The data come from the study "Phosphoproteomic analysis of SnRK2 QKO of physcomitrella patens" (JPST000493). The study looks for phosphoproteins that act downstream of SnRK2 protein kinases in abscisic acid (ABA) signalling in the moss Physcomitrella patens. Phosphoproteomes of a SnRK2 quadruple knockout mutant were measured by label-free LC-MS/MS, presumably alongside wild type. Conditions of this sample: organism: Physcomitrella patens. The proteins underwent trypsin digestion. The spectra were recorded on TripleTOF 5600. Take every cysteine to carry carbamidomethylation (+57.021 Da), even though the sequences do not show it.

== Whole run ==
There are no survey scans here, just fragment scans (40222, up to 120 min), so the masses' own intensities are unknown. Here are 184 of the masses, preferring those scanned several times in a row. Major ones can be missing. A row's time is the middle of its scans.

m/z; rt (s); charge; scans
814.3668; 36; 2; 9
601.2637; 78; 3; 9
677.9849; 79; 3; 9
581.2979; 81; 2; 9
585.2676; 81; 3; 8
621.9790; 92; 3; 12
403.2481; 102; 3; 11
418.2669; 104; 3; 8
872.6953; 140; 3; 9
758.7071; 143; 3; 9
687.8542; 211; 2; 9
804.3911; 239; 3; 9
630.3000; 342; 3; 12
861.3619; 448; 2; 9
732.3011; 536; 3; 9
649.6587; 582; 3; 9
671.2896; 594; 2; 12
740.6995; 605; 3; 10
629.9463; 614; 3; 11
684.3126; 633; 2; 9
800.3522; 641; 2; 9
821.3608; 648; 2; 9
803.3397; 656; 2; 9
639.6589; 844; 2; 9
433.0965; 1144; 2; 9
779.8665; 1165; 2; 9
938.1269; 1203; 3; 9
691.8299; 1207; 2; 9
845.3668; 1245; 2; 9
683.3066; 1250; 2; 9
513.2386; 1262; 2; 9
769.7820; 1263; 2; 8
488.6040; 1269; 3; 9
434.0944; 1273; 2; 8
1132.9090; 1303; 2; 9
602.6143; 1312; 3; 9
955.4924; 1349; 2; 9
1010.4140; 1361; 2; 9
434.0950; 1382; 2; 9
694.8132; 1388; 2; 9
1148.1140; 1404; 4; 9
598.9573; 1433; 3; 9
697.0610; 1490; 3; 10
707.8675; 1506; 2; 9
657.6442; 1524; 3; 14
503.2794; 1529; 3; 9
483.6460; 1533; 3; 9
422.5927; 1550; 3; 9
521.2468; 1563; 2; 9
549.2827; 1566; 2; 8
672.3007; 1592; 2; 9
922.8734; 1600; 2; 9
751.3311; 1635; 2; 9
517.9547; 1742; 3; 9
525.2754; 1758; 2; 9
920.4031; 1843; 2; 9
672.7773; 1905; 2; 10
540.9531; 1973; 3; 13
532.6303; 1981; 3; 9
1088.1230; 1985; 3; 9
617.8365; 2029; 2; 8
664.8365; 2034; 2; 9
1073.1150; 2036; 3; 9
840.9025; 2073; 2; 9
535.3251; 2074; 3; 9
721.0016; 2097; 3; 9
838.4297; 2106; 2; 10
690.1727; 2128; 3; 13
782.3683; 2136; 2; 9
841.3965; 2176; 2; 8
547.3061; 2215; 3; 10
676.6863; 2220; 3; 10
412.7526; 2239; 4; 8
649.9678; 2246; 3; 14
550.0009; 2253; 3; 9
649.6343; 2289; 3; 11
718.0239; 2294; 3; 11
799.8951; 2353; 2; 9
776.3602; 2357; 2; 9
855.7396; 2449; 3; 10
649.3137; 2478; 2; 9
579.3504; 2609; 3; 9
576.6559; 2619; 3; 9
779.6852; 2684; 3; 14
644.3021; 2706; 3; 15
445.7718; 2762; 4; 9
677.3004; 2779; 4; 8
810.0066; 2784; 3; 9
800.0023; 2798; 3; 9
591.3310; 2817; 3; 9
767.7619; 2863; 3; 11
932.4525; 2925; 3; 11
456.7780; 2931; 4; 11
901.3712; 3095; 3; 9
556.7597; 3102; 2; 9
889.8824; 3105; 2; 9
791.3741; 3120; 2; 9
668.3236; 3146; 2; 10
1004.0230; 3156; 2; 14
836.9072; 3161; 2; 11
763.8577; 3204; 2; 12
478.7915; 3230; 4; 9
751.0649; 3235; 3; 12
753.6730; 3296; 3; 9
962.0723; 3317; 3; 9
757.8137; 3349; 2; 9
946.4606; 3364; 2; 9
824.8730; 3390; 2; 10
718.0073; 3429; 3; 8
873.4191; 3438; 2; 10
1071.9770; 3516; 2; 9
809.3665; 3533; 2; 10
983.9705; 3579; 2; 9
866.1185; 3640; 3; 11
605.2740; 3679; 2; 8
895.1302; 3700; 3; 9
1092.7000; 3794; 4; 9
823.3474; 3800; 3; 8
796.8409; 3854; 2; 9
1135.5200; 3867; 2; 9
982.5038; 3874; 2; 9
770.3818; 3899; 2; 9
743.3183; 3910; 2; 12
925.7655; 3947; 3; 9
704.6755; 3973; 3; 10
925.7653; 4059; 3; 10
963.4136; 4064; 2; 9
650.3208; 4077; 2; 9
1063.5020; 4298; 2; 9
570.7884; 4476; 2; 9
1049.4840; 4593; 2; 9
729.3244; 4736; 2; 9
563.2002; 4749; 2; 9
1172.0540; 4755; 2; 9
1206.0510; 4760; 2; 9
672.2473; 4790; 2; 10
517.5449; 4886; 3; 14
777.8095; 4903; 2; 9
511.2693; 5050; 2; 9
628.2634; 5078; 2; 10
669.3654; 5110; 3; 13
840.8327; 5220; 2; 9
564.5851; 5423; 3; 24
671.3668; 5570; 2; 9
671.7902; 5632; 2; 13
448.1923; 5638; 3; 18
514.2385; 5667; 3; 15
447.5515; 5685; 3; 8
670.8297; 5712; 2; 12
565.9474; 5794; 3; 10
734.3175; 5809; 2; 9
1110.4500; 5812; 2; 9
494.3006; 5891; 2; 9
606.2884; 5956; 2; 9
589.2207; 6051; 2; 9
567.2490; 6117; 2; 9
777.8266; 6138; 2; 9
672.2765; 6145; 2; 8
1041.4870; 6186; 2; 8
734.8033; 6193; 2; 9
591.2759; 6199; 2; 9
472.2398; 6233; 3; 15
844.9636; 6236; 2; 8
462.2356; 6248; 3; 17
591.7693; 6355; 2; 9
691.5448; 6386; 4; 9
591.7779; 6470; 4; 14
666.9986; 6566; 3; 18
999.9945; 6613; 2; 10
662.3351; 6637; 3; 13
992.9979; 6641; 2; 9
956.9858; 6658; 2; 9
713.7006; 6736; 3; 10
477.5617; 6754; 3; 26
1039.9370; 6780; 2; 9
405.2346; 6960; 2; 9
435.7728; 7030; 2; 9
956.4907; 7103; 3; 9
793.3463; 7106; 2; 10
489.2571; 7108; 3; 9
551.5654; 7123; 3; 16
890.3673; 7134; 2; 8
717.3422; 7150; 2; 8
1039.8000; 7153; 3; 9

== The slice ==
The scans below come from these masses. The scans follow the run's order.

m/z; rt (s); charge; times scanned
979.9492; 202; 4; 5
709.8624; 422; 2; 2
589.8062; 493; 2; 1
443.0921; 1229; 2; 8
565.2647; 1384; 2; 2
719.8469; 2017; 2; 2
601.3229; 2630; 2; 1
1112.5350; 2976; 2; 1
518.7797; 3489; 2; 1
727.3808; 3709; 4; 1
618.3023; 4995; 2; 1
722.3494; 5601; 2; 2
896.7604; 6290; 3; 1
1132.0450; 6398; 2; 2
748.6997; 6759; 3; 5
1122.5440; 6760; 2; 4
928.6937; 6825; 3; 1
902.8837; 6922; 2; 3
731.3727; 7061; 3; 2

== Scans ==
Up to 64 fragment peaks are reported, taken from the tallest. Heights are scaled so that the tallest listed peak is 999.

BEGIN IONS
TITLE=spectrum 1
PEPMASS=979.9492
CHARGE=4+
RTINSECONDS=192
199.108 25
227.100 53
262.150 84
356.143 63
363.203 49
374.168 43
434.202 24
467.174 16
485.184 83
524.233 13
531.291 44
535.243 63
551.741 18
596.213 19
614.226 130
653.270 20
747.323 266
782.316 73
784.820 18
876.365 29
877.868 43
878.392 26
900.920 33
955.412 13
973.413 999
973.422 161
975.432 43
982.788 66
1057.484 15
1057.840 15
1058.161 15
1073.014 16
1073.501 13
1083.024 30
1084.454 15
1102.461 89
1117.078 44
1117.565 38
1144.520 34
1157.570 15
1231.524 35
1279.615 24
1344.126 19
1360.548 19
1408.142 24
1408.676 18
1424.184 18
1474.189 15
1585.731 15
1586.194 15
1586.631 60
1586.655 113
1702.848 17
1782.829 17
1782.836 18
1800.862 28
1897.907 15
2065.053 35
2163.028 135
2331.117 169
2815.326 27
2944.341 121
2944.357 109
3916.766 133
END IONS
Suggested sequence: AAS(ph)PATSKPEPKPVEETPPPAPAPEEEEPEPDTGDSR
Probability correct: 0.45
Close rivals: AASPATS(ph)KPEPKPVEETPPPAPAPEEEEPEPDTGDSR, 0.15; AASPATSKPEPKPVEET(ph)PPPAPAPEEEEPEPDTGDSR, 0.15; AASPAT(ph)SKPEPKPVEETPPPAPAPEEEEPEPDTGDSR, 0.10
Same sequence; the site is what is uncertain.
Peak labels (best match):
m/z 262.150: y2
m/z 434.202: y4
m/z 535.243: y5
m/z 747.323: y7
m/z 374.168: y7^2
m/z 876.365: y8
m/z 973.422: y9
m/z 1102.461: y10
m/z 551.741: y10^2
m/z 1231.524: y11
m/z 1360.548: y12
m/z 1586.655: y14
m/z 877.868: y16^2
m/z 1800.862: b17
m/z 900.920: b17^2
m/z 1897.907: b18
m/z 2163.028: b21
m/z 2331.117: b23
m/z 2815.326: b27
m/z 1408.142: b27^2
m/z 2944.357: b28
m/z 1585.731: b30^2
m/z 1057.484: b30^3
m/z 955.412: y9-18
m/z 1084.454: y10-18
m/z 784.820: y14-18^2
m/z 1702.848: b17-98
m/z 1782.829: b17-18
m/z 2065.053: b21-98
m/z 1073.014: b21-18^2
m/z 1073.501: b21-17^2
m/z 1117.078: b23-98^2
m/z 1157.570: b23-17^2
m/z 975.432: parent-18^4
m/z 3916.766: parent
m/z 199.108: int(TP)
m/z 227.100: int(PE)
m/z 356.143: int(PEE)
m/z 363.203: int(PPPA)
m/z 485.184: int(PEEE)
m/z 524.233: int(PAPEE)
m/z 531.291: int(PPPAPA)
m/z 614.226: int(PEEEE)

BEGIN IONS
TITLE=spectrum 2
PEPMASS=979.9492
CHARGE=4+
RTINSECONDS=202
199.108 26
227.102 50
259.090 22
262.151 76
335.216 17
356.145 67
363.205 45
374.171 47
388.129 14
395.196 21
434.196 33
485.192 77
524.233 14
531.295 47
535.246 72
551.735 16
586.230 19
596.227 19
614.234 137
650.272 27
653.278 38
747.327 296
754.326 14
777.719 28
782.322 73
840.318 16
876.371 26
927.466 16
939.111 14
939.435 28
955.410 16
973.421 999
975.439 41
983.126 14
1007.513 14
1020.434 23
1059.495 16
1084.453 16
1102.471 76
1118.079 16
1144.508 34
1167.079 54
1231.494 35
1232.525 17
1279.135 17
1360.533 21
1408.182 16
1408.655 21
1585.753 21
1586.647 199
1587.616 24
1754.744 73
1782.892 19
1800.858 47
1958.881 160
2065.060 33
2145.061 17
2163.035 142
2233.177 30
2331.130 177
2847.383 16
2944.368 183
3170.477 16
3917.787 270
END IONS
Suggested sequence: AAS(ph)PATSKPEPKPVEETPPPAPAPEEEEPEPDTGDSR
Probability correct: 0.50
Close rivals: AASPATS(ph)KPEPKPVEETPPPAPAPEEEEPEPDTGDSR, 0.20; AASPAT(ph)SKPEPKPVEETPPPAPAPEEEEPEPDTGDSR, 0.10; AASPATSKPEPKPVEET(ph)PPPAPAPEEEEPEPDTGDSR, 0.10
Same sequence; the site is what is uncertain.
Peak labels (best match):
m/z 262.151: y2
m/z 434.196: y4
m/z 535.246: y5
m/z 650.272: y6
m/z 747.327: y7
m/z 374.171: y7^2
m/z 876.371: y8
m/z 973.421: y9
m/z 1102.471: y10
m/z 551.735: y10^2
m/z 1231.494: y11
m/z 1360.533: y12
m/z 1586.647: y14
m/z 1754.744: y16
m/z 1020.434: b10
m/z 1800.858: b17
m/z 2163.035: b21
m/z 2331.130: b23
m/z 777.719: b23^3
m/z 1279.135: b25^2
m/z 1408.182: b27^2
m/z 939.111: b27^3
m/z 2944.368: b28
m/z 3170.477: b30
m/z 1585.753: b30^2
m/z 955.410: y9-18
m/z 1084.453: y10-18
m/z 2065.060: b21-98
m/z 2145.061: b21-18
m/z 2233.177: b23-98
m/z 975.439: parent-18^4
m/z 1958.881: parent^2
m/z 199.108: int(TP)
m/z 227.102: int(PE)
m/z 356.145: int(PEE)
m/z 363.205: int(PPPA)
m/z 395.196: int(PAPE)
m/z 485.192: int(PEEE)
m/z 524.233: int(PAPEE)
m/z 531.295: int(PPPAPA)
m/z 614.234: int(PEEEE)
m/z 653.278: int(PAPEEE)

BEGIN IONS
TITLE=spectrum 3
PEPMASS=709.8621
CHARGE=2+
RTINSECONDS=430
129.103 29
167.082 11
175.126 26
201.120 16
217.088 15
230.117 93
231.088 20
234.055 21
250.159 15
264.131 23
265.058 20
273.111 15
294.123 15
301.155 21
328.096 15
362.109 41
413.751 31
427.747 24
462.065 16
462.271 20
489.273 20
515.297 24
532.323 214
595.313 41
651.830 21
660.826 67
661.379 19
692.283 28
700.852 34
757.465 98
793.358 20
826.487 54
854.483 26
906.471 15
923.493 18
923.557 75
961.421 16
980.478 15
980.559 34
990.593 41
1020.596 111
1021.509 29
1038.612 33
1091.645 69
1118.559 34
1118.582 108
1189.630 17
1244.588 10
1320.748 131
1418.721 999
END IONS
Suggested sequence: TQAPPS(ph)PKPFLR
Probability correct: 0.99
Peak labels:
m/z 532.323: y4
m/z 757.465: y6
m/z 1021.509: y8
m/z 1118.582: y9
m/z 1189.630: y10
m/z 595.313: y10^2
m/z 230.117: b2
m/z 301.155: b3
m/z 1244.588: b11
m/z 515.297: y4-17
m/z 826.487: y7-98
m/z 906.471: y7-18
m/z 413.751: y7-98^2
m/z 923.557: y8-98
m/z 462.271: y8-98^2
m/z 1020.596: y9-98
m/z 1091.645: y10-98
m/z 700.852: parent-18^2
m/z 1418.721: parent

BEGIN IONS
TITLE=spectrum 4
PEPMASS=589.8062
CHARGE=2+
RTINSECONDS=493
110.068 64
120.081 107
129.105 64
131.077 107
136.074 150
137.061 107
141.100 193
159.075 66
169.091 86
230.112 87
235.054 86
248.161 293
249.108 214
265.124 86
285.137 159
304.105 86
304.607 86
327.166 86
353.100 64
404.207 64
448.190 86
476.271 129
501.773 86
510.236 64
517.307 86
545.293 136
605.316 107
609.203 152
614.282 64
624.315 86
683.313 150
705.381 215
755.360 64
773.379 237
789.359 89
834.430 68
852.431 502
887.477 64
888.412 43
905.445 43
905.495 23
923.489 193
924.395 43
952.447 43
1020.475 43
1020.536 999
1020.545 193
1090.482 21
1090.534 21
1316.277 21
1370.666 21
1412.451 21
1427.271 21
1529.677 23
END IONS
Suggested sequence: SAPAFTQLDTK
Probability correct: 0.99
Peak labels:
m/z 248.161: y2
m/z 476.271: y4
m/z 705.381: y6
m/z 923.489: y8
m/z 1020.536: y9
m/z 159.075: b2
m/z 327.166: b4
m/z 834.430: y7-18
m/z 501.773: y9-18^2
m/z 230.112: int(TQ)
m/z 120.081: imm. F

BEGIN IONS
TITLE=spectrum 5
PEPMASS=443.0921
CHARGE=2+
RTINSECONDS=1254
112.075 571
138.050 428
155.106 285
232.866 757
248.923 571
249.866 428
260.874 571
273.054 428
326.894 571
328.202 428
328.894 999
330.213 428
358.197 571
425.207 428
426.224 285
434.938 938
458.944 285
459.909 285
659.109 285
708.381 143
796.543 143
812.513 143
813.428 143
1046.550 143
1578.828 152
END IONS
Suggested sequence: no confident match

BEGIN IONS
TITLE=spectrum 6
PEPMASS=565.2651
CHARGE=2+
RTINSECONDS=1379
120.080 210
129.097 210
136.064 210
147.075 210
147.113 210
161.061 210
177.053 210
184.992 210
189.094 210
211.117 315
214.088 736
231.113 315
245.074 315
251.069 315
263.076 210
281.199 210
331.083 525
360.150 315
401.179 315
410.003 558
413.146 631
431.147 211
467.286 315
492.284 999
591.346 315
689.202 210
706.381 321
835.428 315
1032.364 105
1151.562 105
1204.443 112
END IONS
Suggested sequence: FM(ox)EDVPTFK
Probability correct: 0.99
Peak labels:
m/z 147.113: y1
m/z 492.284: y4
m/z 591.346: y5
m/z 706.381: y6
m/z 835.428: y7
m/z 231.113: b2-64
m/z 120.080: imm. F

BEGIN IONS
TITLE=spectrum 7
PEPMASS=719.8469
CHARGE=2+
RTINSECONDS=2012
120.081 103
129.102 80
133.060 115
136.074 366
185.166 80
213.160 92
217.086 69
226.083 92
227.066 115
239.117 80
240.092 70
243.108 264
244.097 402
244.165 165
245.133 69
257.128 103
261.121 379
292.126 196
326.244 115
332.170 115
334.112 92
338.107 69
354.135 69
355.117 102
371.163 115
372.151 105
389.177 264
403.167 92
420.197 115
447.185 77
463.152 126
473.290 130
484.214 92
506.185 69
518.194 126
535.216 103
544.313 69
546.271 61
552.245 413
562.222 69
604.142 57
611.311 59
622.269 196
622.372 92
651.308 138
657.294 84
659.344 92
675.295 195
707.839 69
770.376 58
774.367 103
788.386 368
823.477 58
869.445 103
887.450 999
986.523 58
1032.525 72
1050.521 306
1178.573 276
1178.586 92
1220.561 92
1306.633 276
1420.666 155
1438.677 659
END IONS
Suggested sequence: IVLM(ox)ADEVYQQN
Probability correct: 0.99
Peak labels:
m/z 133.060: y1
m/z 261.121: y2
m/z 389.177: y3
m/z 552.245: y4
m/z 651.308: y5
m/z 213.160: b2
m/z 326.244: b3
m/z 544.313: b5
m/z 659.344: b6
m/z 788.386: b7
m/z 887.450: b8
m/z 1050.521: b9
m/z 1178.573: b10
m/z 1306.633: b11
m/z 243.108: y2-18
m/z 244.097: y2-17
m/z 372.151: y3-17
m/z 535.216: y4-17
m/z 770.376: b7-18
m/z 869.445: b8-18
m/z 986.523: b9-64
m/z 185.166: a2
m/z 1438.677: parent
m/z 463.152: int(M(ox)ADE)
m/z 136.074: imm. Y

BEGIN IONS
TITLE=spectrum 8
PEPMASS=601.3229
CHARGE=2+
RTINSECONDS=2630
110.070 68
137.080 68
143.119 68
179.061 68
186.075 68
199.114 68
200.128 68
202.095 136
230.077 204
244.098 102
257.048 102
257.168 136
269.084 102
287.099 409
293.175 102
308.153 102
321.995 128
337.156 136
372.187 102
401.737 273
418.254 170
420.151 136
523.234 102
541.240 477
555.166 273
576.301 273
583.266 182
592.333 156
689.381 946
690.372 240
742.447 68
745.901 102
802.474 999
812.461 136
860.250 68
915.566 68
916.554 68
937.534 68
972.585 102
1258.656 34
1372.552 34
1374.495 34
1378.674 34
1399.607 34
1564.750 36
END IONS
Suggested sequence: unidentified

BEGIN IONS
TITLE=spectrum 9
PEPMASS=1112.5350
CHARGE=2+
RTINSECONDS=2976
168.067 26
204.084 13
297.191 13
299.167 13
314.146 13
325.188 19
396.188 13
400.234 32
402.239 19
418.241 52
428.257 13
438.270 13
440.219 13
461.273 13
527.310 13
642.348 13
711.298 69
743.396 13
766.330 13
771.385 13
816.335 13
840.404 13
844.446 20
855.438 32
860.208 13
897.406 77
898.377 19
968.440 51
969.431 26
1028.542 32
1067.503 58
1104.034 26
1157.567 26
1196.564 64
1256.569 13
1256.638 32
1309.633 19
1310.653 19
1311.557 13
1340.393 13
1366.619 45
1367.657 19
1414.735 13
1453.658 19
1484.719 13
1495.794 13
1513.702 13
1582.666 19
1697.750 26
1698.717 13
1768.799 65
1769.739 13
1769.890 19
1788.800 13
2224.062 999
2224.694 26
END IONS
Suggested sequence: LGTALADESGIEVASVDCTTSK
Probability correct: 0.99
Peak labels:
m/z 711.298: y6
m/z 897.406: y8
m/z 968.440: y9
m/z 1067.503: y10
m/z 1196.564: y11
m/z 1309.633: y12
m/z 1453.658: y14
m/z 1697.750: y16
m/z 1768.799: y17
m/z 527.310: b6
m/z 642.348: b7
m/z 771.385: b8
m/z 1028.542: b11
m/z 1157.567: b12
m/z 1256.638: b13
m/z 1788.800: b18
m/z 325.188: b4-18
m/z 438.270: b5-18
m/z 840.404: b9-18
m/z 743.396: a8
m/z 1104.034: parent-17^2
m/z 2224.062: parent

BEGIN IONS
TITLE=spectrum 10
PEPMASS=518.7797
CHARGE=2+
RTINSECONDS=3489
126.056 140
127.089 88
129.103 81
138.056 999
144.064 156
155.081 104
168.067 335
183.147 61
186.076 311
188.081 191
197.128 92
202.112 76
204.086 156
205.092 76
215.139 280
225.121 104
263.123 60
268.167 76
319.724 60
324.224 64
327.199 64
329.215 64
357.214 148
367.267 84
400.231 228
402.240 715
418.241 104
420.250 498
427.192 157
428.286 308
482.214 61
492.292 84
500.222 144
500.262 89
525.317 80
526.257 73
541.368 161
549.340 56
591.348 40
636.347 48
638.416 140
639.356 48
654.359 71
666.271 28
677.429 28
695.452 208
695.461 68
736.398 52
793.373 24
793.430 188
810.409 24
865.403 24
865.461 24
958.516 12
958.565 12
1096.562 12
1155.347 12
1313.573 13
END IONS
Suggested sequence: ELGPLVS(ph)LK via the M+1 peak
Probability correct: 0.99
Peak labels:
m/z 427.192: y3
m/z 526.257: y4
m/z 639.356: y5
m/z 736.398: y6
m/z 793.430: y7
m/z 129.103: y1-18
m/z 329.215: y3-98
m/z 428.286: y4-98
m/z 541.368: y5-98
m/z 638.416: y6-98
m/z 695.452: y7-98
m/z 225.121: b2-18
m/z 591.348: b6-18
m/z 215.139: a2
m/z 268.167: int(LGP)

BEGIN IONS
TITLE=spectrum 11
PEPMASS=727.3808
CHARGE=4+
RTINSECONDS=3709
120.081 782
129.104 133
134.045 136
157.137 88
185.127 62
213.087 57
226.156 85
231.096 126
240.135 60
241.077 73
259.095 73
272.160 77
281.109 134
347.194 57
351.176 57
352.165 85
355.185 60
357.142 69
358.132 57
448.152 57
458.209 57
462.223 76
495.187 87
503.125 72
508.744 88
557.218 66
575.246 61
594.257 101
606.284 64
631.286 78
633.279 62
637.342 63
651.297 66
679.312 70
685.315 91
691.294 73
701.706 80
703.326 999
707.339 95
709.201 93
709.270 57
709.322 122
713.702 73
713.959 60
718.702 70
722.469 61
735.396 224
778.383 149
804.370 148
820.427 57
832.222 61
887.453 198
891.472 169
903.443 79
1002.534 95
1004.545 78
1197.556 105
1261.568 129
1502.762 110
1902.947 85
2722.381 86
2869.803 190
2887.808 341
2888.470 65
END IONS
Suggested sequence: ALNDQHVLLEGTLLKPNM(ox)VTPGSDAEK
Probability correct: 0.99
Peak labels:
m/z 347.194: y3
m/z 462.223: y4
m/z 606.284: y6
m/z 703.326: y7
m/z 352.165: y7^2
m/z 804.370: y8
m/z 903.443: y9
m/z 1261.568: y12
m/z 631.286: y12^2
m/z 1502.762: y14
m/z 887.453: y17^2
m/z 1902.947: y18
m/z 2722.381: y25
m/z 185.127: b2
m/z 679.312: b6
m/z 778.383: b7
m/z 891.472: b8
m/z 1004.545: b9
m/z 1002.534: b18^2
m/z 701.706: b19^3
m/z 735.396: b20^3
m/z 129.104: y1-18
m/z 685.315: y7-18
m/z 637.342: b12-18^2
m/z 157.137: a2
m/z 226.156: int(KP)
m/z 272.160: int(GTL)
m/z 357.142: int(PGSD)
m/z 458.209: int(PNM(ox)V)
m/z 557.218: int(PGSDAE)

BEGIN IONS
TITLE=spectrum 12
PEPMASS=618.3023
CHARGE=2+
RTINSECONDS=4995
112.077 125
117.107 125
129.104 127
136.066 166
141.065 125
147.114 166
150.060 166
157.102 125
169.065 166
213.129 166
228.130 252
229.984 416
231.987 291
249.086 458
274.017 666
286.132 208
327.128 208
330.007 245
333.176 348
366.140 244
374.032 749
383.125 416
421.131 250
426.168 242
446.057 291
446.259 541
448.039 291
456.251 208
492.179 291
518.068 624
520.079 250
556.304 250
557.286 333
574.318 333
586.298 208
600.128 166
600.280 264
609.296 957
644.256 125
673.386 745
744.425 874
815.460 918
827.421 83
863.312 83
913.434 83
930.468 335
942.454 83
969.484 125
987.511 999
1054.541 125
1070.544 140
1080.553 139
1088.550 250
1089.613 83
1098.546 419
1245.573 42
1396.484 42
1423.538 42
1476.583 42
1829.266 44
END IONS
Suggested sequence: M(ox)TGDAAVQLGEK
Probability correct: 0.99
Peak labels:
m/z 147.114: y1
m/z 333.176: y3
m/z 446.259: y4
m/z 574.318: y5
m/z 673.386: y6
m/z 744.425: y7
m/z 815.460: y8
m/z 987.511: y10
m/z 1088.550: y11
m/z 249.086: b2
m/z 421.131: b4
m/z 492.179: b5
m/z 556.304: y5-18
m/z 557.286: y5-17
m/z 969.484: y10-18
m/z 1070.544: y11-18
m/z 586.298: parent-64^2
m/z 609.296: parent-18^2

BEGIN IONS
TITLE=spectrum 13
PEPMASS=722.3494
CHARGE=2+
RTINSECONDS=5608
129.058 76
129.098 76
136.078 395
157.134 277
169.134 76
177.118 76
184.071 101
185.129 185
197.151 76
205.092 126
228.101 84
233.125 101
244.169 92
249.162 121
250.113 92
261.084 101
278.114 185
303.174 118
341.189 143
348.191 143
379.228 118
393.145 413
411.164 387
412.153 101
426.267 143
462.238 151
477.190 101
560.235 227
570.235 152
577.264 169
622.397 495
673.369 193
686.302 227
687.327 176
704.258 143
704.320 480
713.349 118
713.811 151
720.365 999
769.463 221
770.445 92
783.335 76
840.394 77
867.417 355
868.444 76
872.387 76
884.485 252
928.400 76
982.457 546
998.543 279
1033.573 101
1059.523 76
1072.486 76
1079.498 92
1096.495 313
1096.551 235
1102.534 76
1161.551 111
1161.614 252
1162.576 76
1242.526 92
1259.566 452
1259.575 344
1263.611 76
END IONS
Suggested sequence: ALYNDFPVLS(ph)PK
Probability correct: 0.99
Peak labels:
m/z 244.169: y2
m/z 411.164: y3
m/z 720.365: y6
m/z 982.457: y8
m/z 1096.495: y9
m/z 1259.575: y10
m/z 185.129: b2
m/z 348.191: b3
m/z 462.238: b4
m/z 577.264: b5
m/z 426.267: y4-98
m/z 622.397: y6-98
m/z 769.463: y7-98
m/z 884.485: y8-98
m/z 998.543: y9-98
m/z 1079.498: y9-17
m/z 1161.614: y10-98
m/z 1242.526: y10-17
m/z 560.235: b5-17
m/z 157.134: a2
m/z 673.369: parent-98^2
m/z 713.349: parent-18^2
m/z 278.114: int(YN)
m/z 136.078: imm. Y

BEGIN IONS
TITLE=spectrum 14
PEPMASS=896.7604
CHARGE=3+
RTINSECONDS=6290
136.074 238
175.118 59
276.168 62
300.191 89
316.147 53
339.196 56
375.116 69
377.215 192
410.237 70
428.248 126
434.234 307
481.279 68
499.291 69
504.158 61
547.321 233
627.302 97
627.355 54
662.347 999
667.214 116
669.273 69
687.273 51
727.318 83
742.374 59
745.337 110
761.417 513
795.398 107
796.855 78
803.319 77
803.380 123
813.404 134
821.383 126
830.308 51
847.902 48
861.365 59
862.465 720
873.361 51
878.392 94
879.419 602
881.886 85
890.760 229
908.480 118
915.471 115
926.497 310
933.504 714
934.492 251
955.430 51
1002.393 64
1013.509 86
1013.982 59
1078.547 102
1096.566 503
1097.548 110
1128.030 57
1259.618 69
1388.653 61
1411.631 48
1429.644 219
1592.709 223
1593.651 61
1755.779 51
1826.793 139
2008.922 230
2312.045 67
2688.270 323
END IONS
Suggested sequence: SIVGAAQDAISGDDEYYATVDLGTTR
Probability correct: 0.99
Peak labels:
m/z 175.118: y1
m/z 276.168: y2
m/z 377.215: y3
m/z 434.234: y4
m/z 547.321: y5
m/z 662.347: y6
m/z 761.417: y7
m/z 862.465: y8
m/z 933.504: y9
m/z 1096.566: y10
m/z 1259.618: y11
m/z 1388.653: y12
m/z 881.886: y16^2
m/z 300.191: b3
m/z 428.248: b5
m/z 499.291: b6
m/z 627.355: b7
m/z 742.374: b8
m/z 813.404: b9
m/z 926.497: b10
m/z 1013.509: b11
m/z 1429.644: b15
m/z 1592.709: b16
m/z 1755.779: b17
m/z 1826.793: b18
m/z 2312.045: b23
m/z 1078.547: y10-18
m/z 410.237: b5-18
m/z 481.279: b6-18
m/z 795.398: b9-18
m/z 908.480: b10-18
m/z 1411.631: b15-18
m/z 2008.922: b20-18
m/z 890.760: parent-18^3
m/z 2688.270: parent
m/z 375.116: int(SGDD)
m/z 136.074: imm. Y

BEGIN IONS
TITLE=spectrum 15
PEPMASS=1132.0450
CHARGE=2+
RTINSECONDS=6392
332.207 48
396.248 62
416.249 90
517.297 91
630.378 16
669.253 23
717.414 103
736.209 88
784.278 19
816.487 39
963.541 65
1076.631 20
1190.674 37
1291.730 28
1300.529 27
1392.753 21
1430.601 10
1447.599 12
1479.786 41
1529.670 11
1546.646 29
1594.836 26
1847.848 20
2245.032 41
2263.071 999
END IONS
Suggested sequence: YEDNFDSTTNLFVSITPATK
Probability correct: 0.99
Peak labels:
m/z 416.249: y4
m/z 517.297: y5
m/z 630.378: y6
m/z 717.414: y7
m/z 816.487: y8
m/z 963.541: y9
m/z 1076.631: y10
m/z 1190.674: y11
m/z 1291.730: y12
m/z 1392.753: y13
m/z 1479.786: y14
m/z 1594.836: y15
m/z 669.253: b5
m/z 784.278: b6
m/z 1300.529: b11
m/z 1447.599: b12
m/z 1546.646: b13
m/z 1847.848: b16
m/z 1430.601: b12-17
m/z 1529.670: b13-17
m/z 2263.071: parent

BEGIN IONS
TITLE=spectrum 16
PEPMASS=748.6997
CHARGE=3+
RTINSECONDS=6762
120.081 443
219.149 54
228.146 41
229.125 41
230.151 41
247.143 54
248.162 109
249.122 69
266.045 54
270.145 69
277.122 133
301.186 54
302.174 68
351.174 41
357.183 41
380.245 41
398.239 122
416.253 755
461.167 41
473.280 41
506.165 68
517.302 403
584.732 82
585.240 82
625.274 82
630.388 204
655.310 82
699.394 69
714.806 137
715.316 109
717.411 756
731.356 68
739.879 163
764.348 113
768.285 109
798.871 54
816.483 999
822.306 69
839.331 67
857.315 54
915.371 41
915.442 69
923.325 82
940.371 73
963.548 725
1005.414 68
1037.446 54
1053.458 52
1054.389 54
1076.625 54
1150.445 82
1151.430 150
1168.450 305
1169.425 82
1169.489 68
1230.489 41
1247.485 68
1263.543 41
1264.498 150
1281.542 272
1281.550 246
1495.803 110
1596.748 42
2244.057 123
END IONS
Suggested sequence: FEDNFDATNNLFVSITPATK
Probability correct: 0.99
Peak labels:
m/z 248.162: y2
m/z 416.253: y4
m/z 517.302: y5
m/z 630.388: y6
m/z 717.411: y7
m/z 816.483: y8
m/z 963.548: y9
m/z 1076.625: y10
m/z 277.122: b2
m/z 768.285: b6
m/z 839.331: b7
m/z 940.371: b8
m/z 1168.450: b10
m/z 1281.542: b11
m/z 230.151: y2-18
m/z 301.186: y3-18
m/z 302.174: y3-17
m/z 398.239: y4-18
m/z 699.394: y7-18
m/z 473.280: y9-18^2
m/z 822.306: b7-17
m/z 923.325: b8-17
m/z 1150.445: b10-18
m/z 1151.430: b10-17
m/z 1263.543: b11-18
m/z 1264.498: b11-17
m/z 249.122: a2
m/z 219.149: int(FV-28)
m/z 247.143: int(FV)
m/z 270.145: int(TPA)
m/z 120.081: imm. F

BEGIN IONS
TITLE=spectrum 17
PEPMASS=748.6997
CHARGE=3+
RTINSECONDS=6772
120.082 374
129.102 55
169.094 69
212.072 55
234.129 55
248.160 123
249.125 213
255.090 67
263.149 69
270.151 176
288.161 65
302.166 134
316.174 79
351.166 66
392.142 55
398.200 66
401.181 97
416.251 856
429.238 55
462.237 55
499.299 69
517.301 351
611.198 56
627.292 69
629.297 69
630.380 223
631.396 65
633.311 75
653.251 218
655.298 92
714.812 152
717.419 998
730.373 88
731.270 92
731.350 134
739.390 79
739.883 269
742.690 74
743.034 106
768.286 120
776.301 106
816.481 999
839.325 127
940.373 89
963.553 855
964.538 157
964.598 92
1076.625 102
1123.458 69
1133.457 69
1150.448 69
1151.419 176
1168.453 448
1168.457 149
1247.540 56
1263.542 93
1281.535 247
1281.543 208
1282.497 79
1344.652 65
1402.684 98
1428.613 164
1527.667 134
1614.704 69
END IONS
Same precursor as scan 16 and at about the same time. Shared peaks include that scan's y2, y4, y5, y6, y7, y8, y9 and y10.
Suggested sequence: FEDNFDATNNLFVSITPATK
Probability correct: 0.99
Peak labels:
m/z 248.160: y2
m/z 416.251: y4
m/z 517.301: y5
m/z 630.380: y6
m/z 717.419: y7
m/z 816.481: y8
m/z 963.553: y9
m/z 1076.625: y10
m/z 392.142: b3
m/z 653.251: b5
m/z 768.286: b6
m/z 839.325: b7
m/z 940.373: b8
m/z 1168.453: b10
m/z 1281.535: b11
m/z 1428.613: b12
m/z 1527.667: b13
m/z 1614.704: b14
m/z 129.102: y1-18
m/z 302.166: y3-17
m/z 1150.448: b10-18
m/z 1151.419: b10-17
m/z 1263.542: b11-18
m/z 249.125: a2
m/z 742.690: parent-18^3
m/z 743.034: parent-17^3
m/z 120.082: imm. F

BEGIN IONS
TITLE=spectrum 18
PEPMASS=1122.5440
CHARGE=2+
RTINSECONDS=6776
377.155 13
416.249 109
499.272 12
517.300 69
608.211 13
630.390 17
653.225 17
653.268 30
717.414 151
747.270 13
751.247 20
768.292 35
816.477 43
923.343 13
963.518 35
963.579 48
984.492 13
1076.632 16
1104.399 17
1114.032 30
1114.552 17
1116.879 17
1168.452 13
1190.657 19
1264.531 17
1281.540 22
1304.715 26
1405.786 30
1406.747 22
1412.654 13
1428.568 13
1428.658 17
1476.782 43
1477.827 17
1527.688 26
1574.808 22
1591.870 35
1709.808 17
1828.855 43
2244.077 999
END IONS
Same neutral mass as scan 16, in a different charge state and at about the same time. Shared peaks include scan 16's b10, b11, y4, y5, y6, y7, y8 and y10.
Suggested sequence: FEDNFDATNNLFVSITPATK
Probability correct: 0.99
Peak labels:
m/z 416.249: y4
m/z 517.300: y5
m/z 630.390: y6
m/z 717.414: y7
m/z 816.477: y8
m/z 1076.632: y10
m/z 1190.657: y11
m/z 1304.715: y12
m/z 1405.786: y13
m/z 1476.782: y14
m/z 984.492: y18^2
m/z 653.268: b5
m/z 768.292: b6
m/z 1168.452: b10
m/z 1281.540: b11
m/z 1527.688: b13
m/z 1828.855: b16
m/z 1574.808: y15-17
m/z 751.247: b6-17
m/z 923.343: b8-17
m/z 1264.531: b11-17
m/z 1709.808: b15-18
m/z 1114.032: parent-17^2
m/z 2244.077: parent

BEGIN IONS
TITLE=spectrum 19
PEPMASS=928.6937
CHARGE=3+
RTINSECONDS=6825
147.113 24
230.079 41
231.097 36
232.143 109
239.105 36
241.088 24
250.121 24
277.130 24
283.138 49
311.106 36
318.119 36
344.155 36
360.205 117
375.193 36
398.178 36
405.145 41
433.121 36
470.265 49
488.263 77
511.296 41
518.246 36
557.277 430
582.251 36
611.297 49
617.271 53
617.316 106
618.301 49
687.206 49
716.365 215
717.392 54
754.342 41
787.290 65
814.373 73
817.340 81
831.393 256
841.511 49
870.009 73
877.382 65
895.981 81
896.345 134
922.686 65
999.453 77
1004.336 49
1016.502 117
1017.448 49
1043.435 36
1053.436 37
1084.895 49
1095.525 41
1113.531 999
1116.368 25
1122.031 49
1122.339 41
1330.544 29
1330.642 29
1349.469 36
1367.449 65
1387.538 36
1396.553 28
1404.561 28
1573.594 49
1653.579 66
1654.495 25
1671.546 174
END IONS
Suggested sequence: STM(ox)S(ph)PSGPYM(ox)TDSGCPGQDVEQQGR
Probability correct: 0.60
Close rivals: S(ph)TM(ox)SPSGPYM(ox)TDSGCPGQDVEQQGR, 0.15; ST(ph)M(ox)SPSGPYM(ox)TDSGCPGQDVEQQGR, 0.05; another sequence or form, 0.20
Same sequence; the site is what is uncertain.
Peak labels (best match):
m/z 232.143: y2
m/z 360.205: y3
m/z 488.263: y4
m/z 716.365: y6
m/z 831.393: y7
m/z 1113.531: y10
m/z 557.277: y10^2
m/z 817.340: y15^2
m/z 687.206: b6
m/z 1004.336: b9
m/z 1367.449: b12
m/z 1671.546: b15
m/z 814.373: y7-17
m/z 999.453: y9-17
m/z 1095.525: y10-18
m/z 405.145: b4-98
m/z 1349.469: b12-18
m/z 922.686: parent-18^3
m/z 283.138: int(PGQ)
m/z 311.106: int(YM(ox))

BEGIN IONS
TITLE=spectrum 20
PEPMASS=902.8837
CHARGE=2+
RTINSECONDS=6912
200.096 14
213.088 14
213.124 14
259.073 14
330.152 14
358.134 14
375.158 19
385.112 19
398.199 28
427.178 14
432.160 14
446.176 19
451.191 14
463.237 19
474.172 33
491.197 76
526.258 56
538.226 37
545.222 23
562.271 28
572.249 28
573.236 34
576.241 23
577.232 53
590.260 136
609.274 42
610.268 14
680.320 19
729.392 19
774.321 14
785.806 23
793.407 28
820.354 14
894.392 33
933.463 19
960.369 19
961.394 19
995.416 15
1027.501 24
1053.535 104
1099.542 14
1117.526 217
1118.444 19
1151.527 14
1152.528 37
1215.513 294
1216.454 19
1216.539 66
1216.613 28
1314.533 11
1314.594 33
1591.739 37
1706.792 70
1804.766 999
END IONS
Suggested sequence: SGAQM(ox)VPSAS(ph)IAASM(ox)ER
Probability correct: 0.80
Close rivals: SGAQM(ox)VPS(ph)ASIAASM(ox)ER, 0.15
Same sequence; the site is what is uncertain.
Peak labels (best match):
m/z 451.191: y3
m/z 538.226: y4
m/z 609.274: y5
m/z 960.369: y8
m/z 1118.444: y10
m/z 1215.513: y11
m/z 1314.594: y12
m/z 491.197: b5
m/z 590.260: b6
m/z 729.392: y7-64
m/z 933.463: y9-98
m/z 1117.526: y11-98
m/z 1216.613: y12-98
m/z 474.172: b5-17
m/z 526.258: b6-64
m/z 572.249: b6-18
m/z 573.236: b6-17
m/z 1027.501: b11-98
m/z 1804.766: parent

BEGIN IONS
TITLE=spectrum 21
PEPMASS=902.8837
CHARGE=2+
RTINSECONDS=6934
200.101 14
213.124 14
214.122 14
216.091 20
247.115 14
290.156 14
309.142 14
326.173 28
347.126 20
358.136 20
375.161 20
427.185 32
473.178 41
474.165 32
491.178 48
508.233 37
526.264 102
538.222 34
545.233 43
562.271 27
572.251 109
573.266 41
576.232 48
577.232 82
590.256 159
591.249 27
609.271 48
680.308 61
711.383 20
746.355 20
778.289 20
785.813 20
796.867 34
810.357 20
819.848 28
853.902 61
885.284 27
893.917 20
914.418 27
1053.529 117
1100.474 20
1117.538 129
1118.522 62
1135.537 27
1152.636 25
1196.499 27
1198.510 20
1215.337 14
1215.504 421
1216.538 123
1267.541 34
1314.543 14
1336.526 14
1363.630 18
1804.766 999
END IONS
Suggested sequence: SGAQM(ox)VPSAS(ph)IAASM(ox)ER
Probability correct: 0.70
Close rivals: SGAQM(ox)VPS(ph)ASIAASM(ox)ER, 0.20
Same sequence; the site is what is uncertain.
Peak labels (best match):
m/z 538.222: y4
m/z 609.271: y5
m/z 680.308: y6
m/z 1215.504: y11
m/z 590.256: b6
m/z 1196.499: b12
m/z 1267.541: b13
m/z 591.249: y5-18
m/z 1117.538: y11-98
m/z 1363.630: y13-98
m/z 746.355: y14-98^2
m/z 473.178: b5-18
m/z 474.165: b5-17
m/z 526.264: b6-64
m/z 572.251: b6-18
m/z 914.418: b10-98
m/z 853.902: parent-98^2
m/z 1804.766: parent

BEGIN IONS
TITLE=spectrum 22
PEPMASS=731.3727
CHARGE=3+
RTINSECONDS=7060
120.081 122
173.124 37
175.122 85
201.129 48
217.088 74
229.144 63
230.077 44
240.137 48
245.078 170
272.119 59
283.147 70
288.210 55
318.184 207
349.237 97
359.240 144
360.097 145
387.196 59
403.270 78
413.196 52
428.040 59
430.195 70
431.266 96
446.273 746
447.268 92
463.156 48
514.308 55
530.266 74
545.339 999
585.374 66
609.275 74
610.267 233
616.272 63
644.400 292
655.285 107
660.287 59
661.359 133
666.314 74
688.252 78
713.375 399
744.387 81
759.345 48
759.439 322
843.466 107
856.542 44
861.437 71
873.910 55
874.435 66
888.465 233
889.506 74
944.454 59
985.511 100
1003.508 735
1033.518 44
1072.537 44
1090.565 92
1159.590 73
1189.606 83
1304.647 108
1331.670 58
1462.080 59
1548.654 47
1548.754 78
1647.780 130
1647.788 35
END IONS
Suggested sequence: FGIITETVGDGVDEDVVSAIR
Probability correct: 0.99
Peak labels:
m/z 175.122: y1
m/z 359.240: y3
m/z 446.273: y4
m/z 545.339: y5
m/z 644.400: y6
m/z 759.439: y7
m/z 888.465: y8
m/z 1003.508: y9
m/z 1159.590: y11
m/z 1331.670: y13
m/z 666.314: y13^2
m/z 318.184: b3
m/z 431.266: b4
m/z 661.359: b6
m/z 1033.518: b10
m/z 1189.606: b12
m/z 1304.647: b13
m/z 1647.780: b16
m/z 985.511: y9-18
m/z 514.308: b5-18
m/z 744.387: b7-18
m/z 843.466: b8-18
m/z 1072.537: b11-18
m/z 403.270: a4
m/z 230.077: int(GDG)
m/z 245.078: int(DE)
m/z 120.081: imm. F

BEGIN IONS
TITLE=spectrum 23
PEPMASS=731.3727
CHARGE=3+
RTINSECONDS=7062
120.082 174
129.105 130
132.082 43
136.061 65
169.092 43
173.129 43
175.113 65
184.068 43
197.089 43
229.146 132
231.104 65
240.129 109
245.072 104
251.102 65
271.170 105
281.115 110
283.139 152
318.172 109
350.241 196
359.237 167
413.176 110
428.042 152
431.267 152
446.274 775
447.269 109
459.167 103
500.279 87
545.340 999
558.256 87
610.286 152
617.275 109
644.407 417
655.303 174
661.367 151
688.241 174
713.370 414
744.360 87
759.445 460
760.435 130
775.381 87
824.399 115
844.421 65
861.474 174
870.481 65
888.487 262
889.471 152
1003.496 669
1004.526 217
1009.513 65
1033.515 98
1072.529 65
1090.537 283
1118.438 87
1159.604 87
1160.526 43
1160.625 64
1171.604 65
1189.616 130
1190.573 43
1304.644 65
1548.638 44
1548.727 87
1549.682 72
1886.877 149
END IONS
The same precursor as scan 22 and at about the same time. Shared peaks include that scan's b13, y3, y4, y5, y6, y7, y9 and y11.
Suggested sequence: FGIITETVGDGVDEDVVSAIR
Probability correct: 0.99
Peak labels:
m/z 359.237: y3
m/z 446.274: y4
m/z 545.340: y5
m/z 644.407: y6
m/z 759.445: y7
m/z 888.487: y8
m/z 1003.496: y9
m/z 1159.604: y11
m/z 431.267: b4
m/z 661.367: b6
m/z 861.474: b8
m/z 1033.515: b10
m/z 1090.537: b11
m/z 1189.616: b12
m/z 1304.644: b13
m/z 1548.727: b15
m/z 870.481: y8-18
m/z 1072.529: b11-18
m/z 1171.604: b12-18
m/z 1886.877: b19-18
m/z 120.082: imm. F

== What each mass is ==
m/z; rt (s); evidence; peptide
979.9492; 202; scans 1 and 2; AAS(ph)PATSKPEPKPVEETPPPAPAPEEEEPEPDTGDSR (site uncertain)
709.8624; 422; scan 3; TQAPPS(ph)PKPFLR
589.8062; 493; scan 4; SAPAFTQLDTK
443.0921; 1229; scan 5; not assigned
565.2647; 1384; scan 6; FM(ox)EDVPTFK
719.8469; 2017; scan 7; IVLM(ox)ADEVYQQN
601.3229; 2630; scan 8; not assigned
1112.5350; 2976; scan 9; LGTALADESGIEVASVDCTTSK
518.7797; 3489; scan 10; ELGPLVS(ph)LK via the M+1 peak
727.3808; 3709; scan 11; ALNDQHVLLEGTLLKPNM(ox)VTPGSDAEK
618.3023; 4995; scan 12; M(ox)TGDAAVQLGEK
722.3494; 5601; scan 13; ALYNDFPVLS(ph)PK
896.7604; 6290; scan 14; SIVGAAQDAISGDDEYYATVDLGTTR
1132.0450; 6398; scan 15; YEDNFDSTTNLFVSITPATK
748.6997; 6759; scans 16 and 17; FEDNFDATNNLFVSITPATK
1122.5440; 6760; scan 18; FEDNFDATNNLFVSITPATK
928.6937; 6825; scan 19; STM(ox)S(ph)PSGPYM(ox)TDSGCPGQDVEQQGR (site uncertain)
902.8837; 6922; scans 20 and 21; SGAQM(ox)VPSAS(ph)IAASM(ox)ER (site uncertain)
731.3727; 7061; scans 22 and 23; FGIITETVGDGVDEDVVSAIR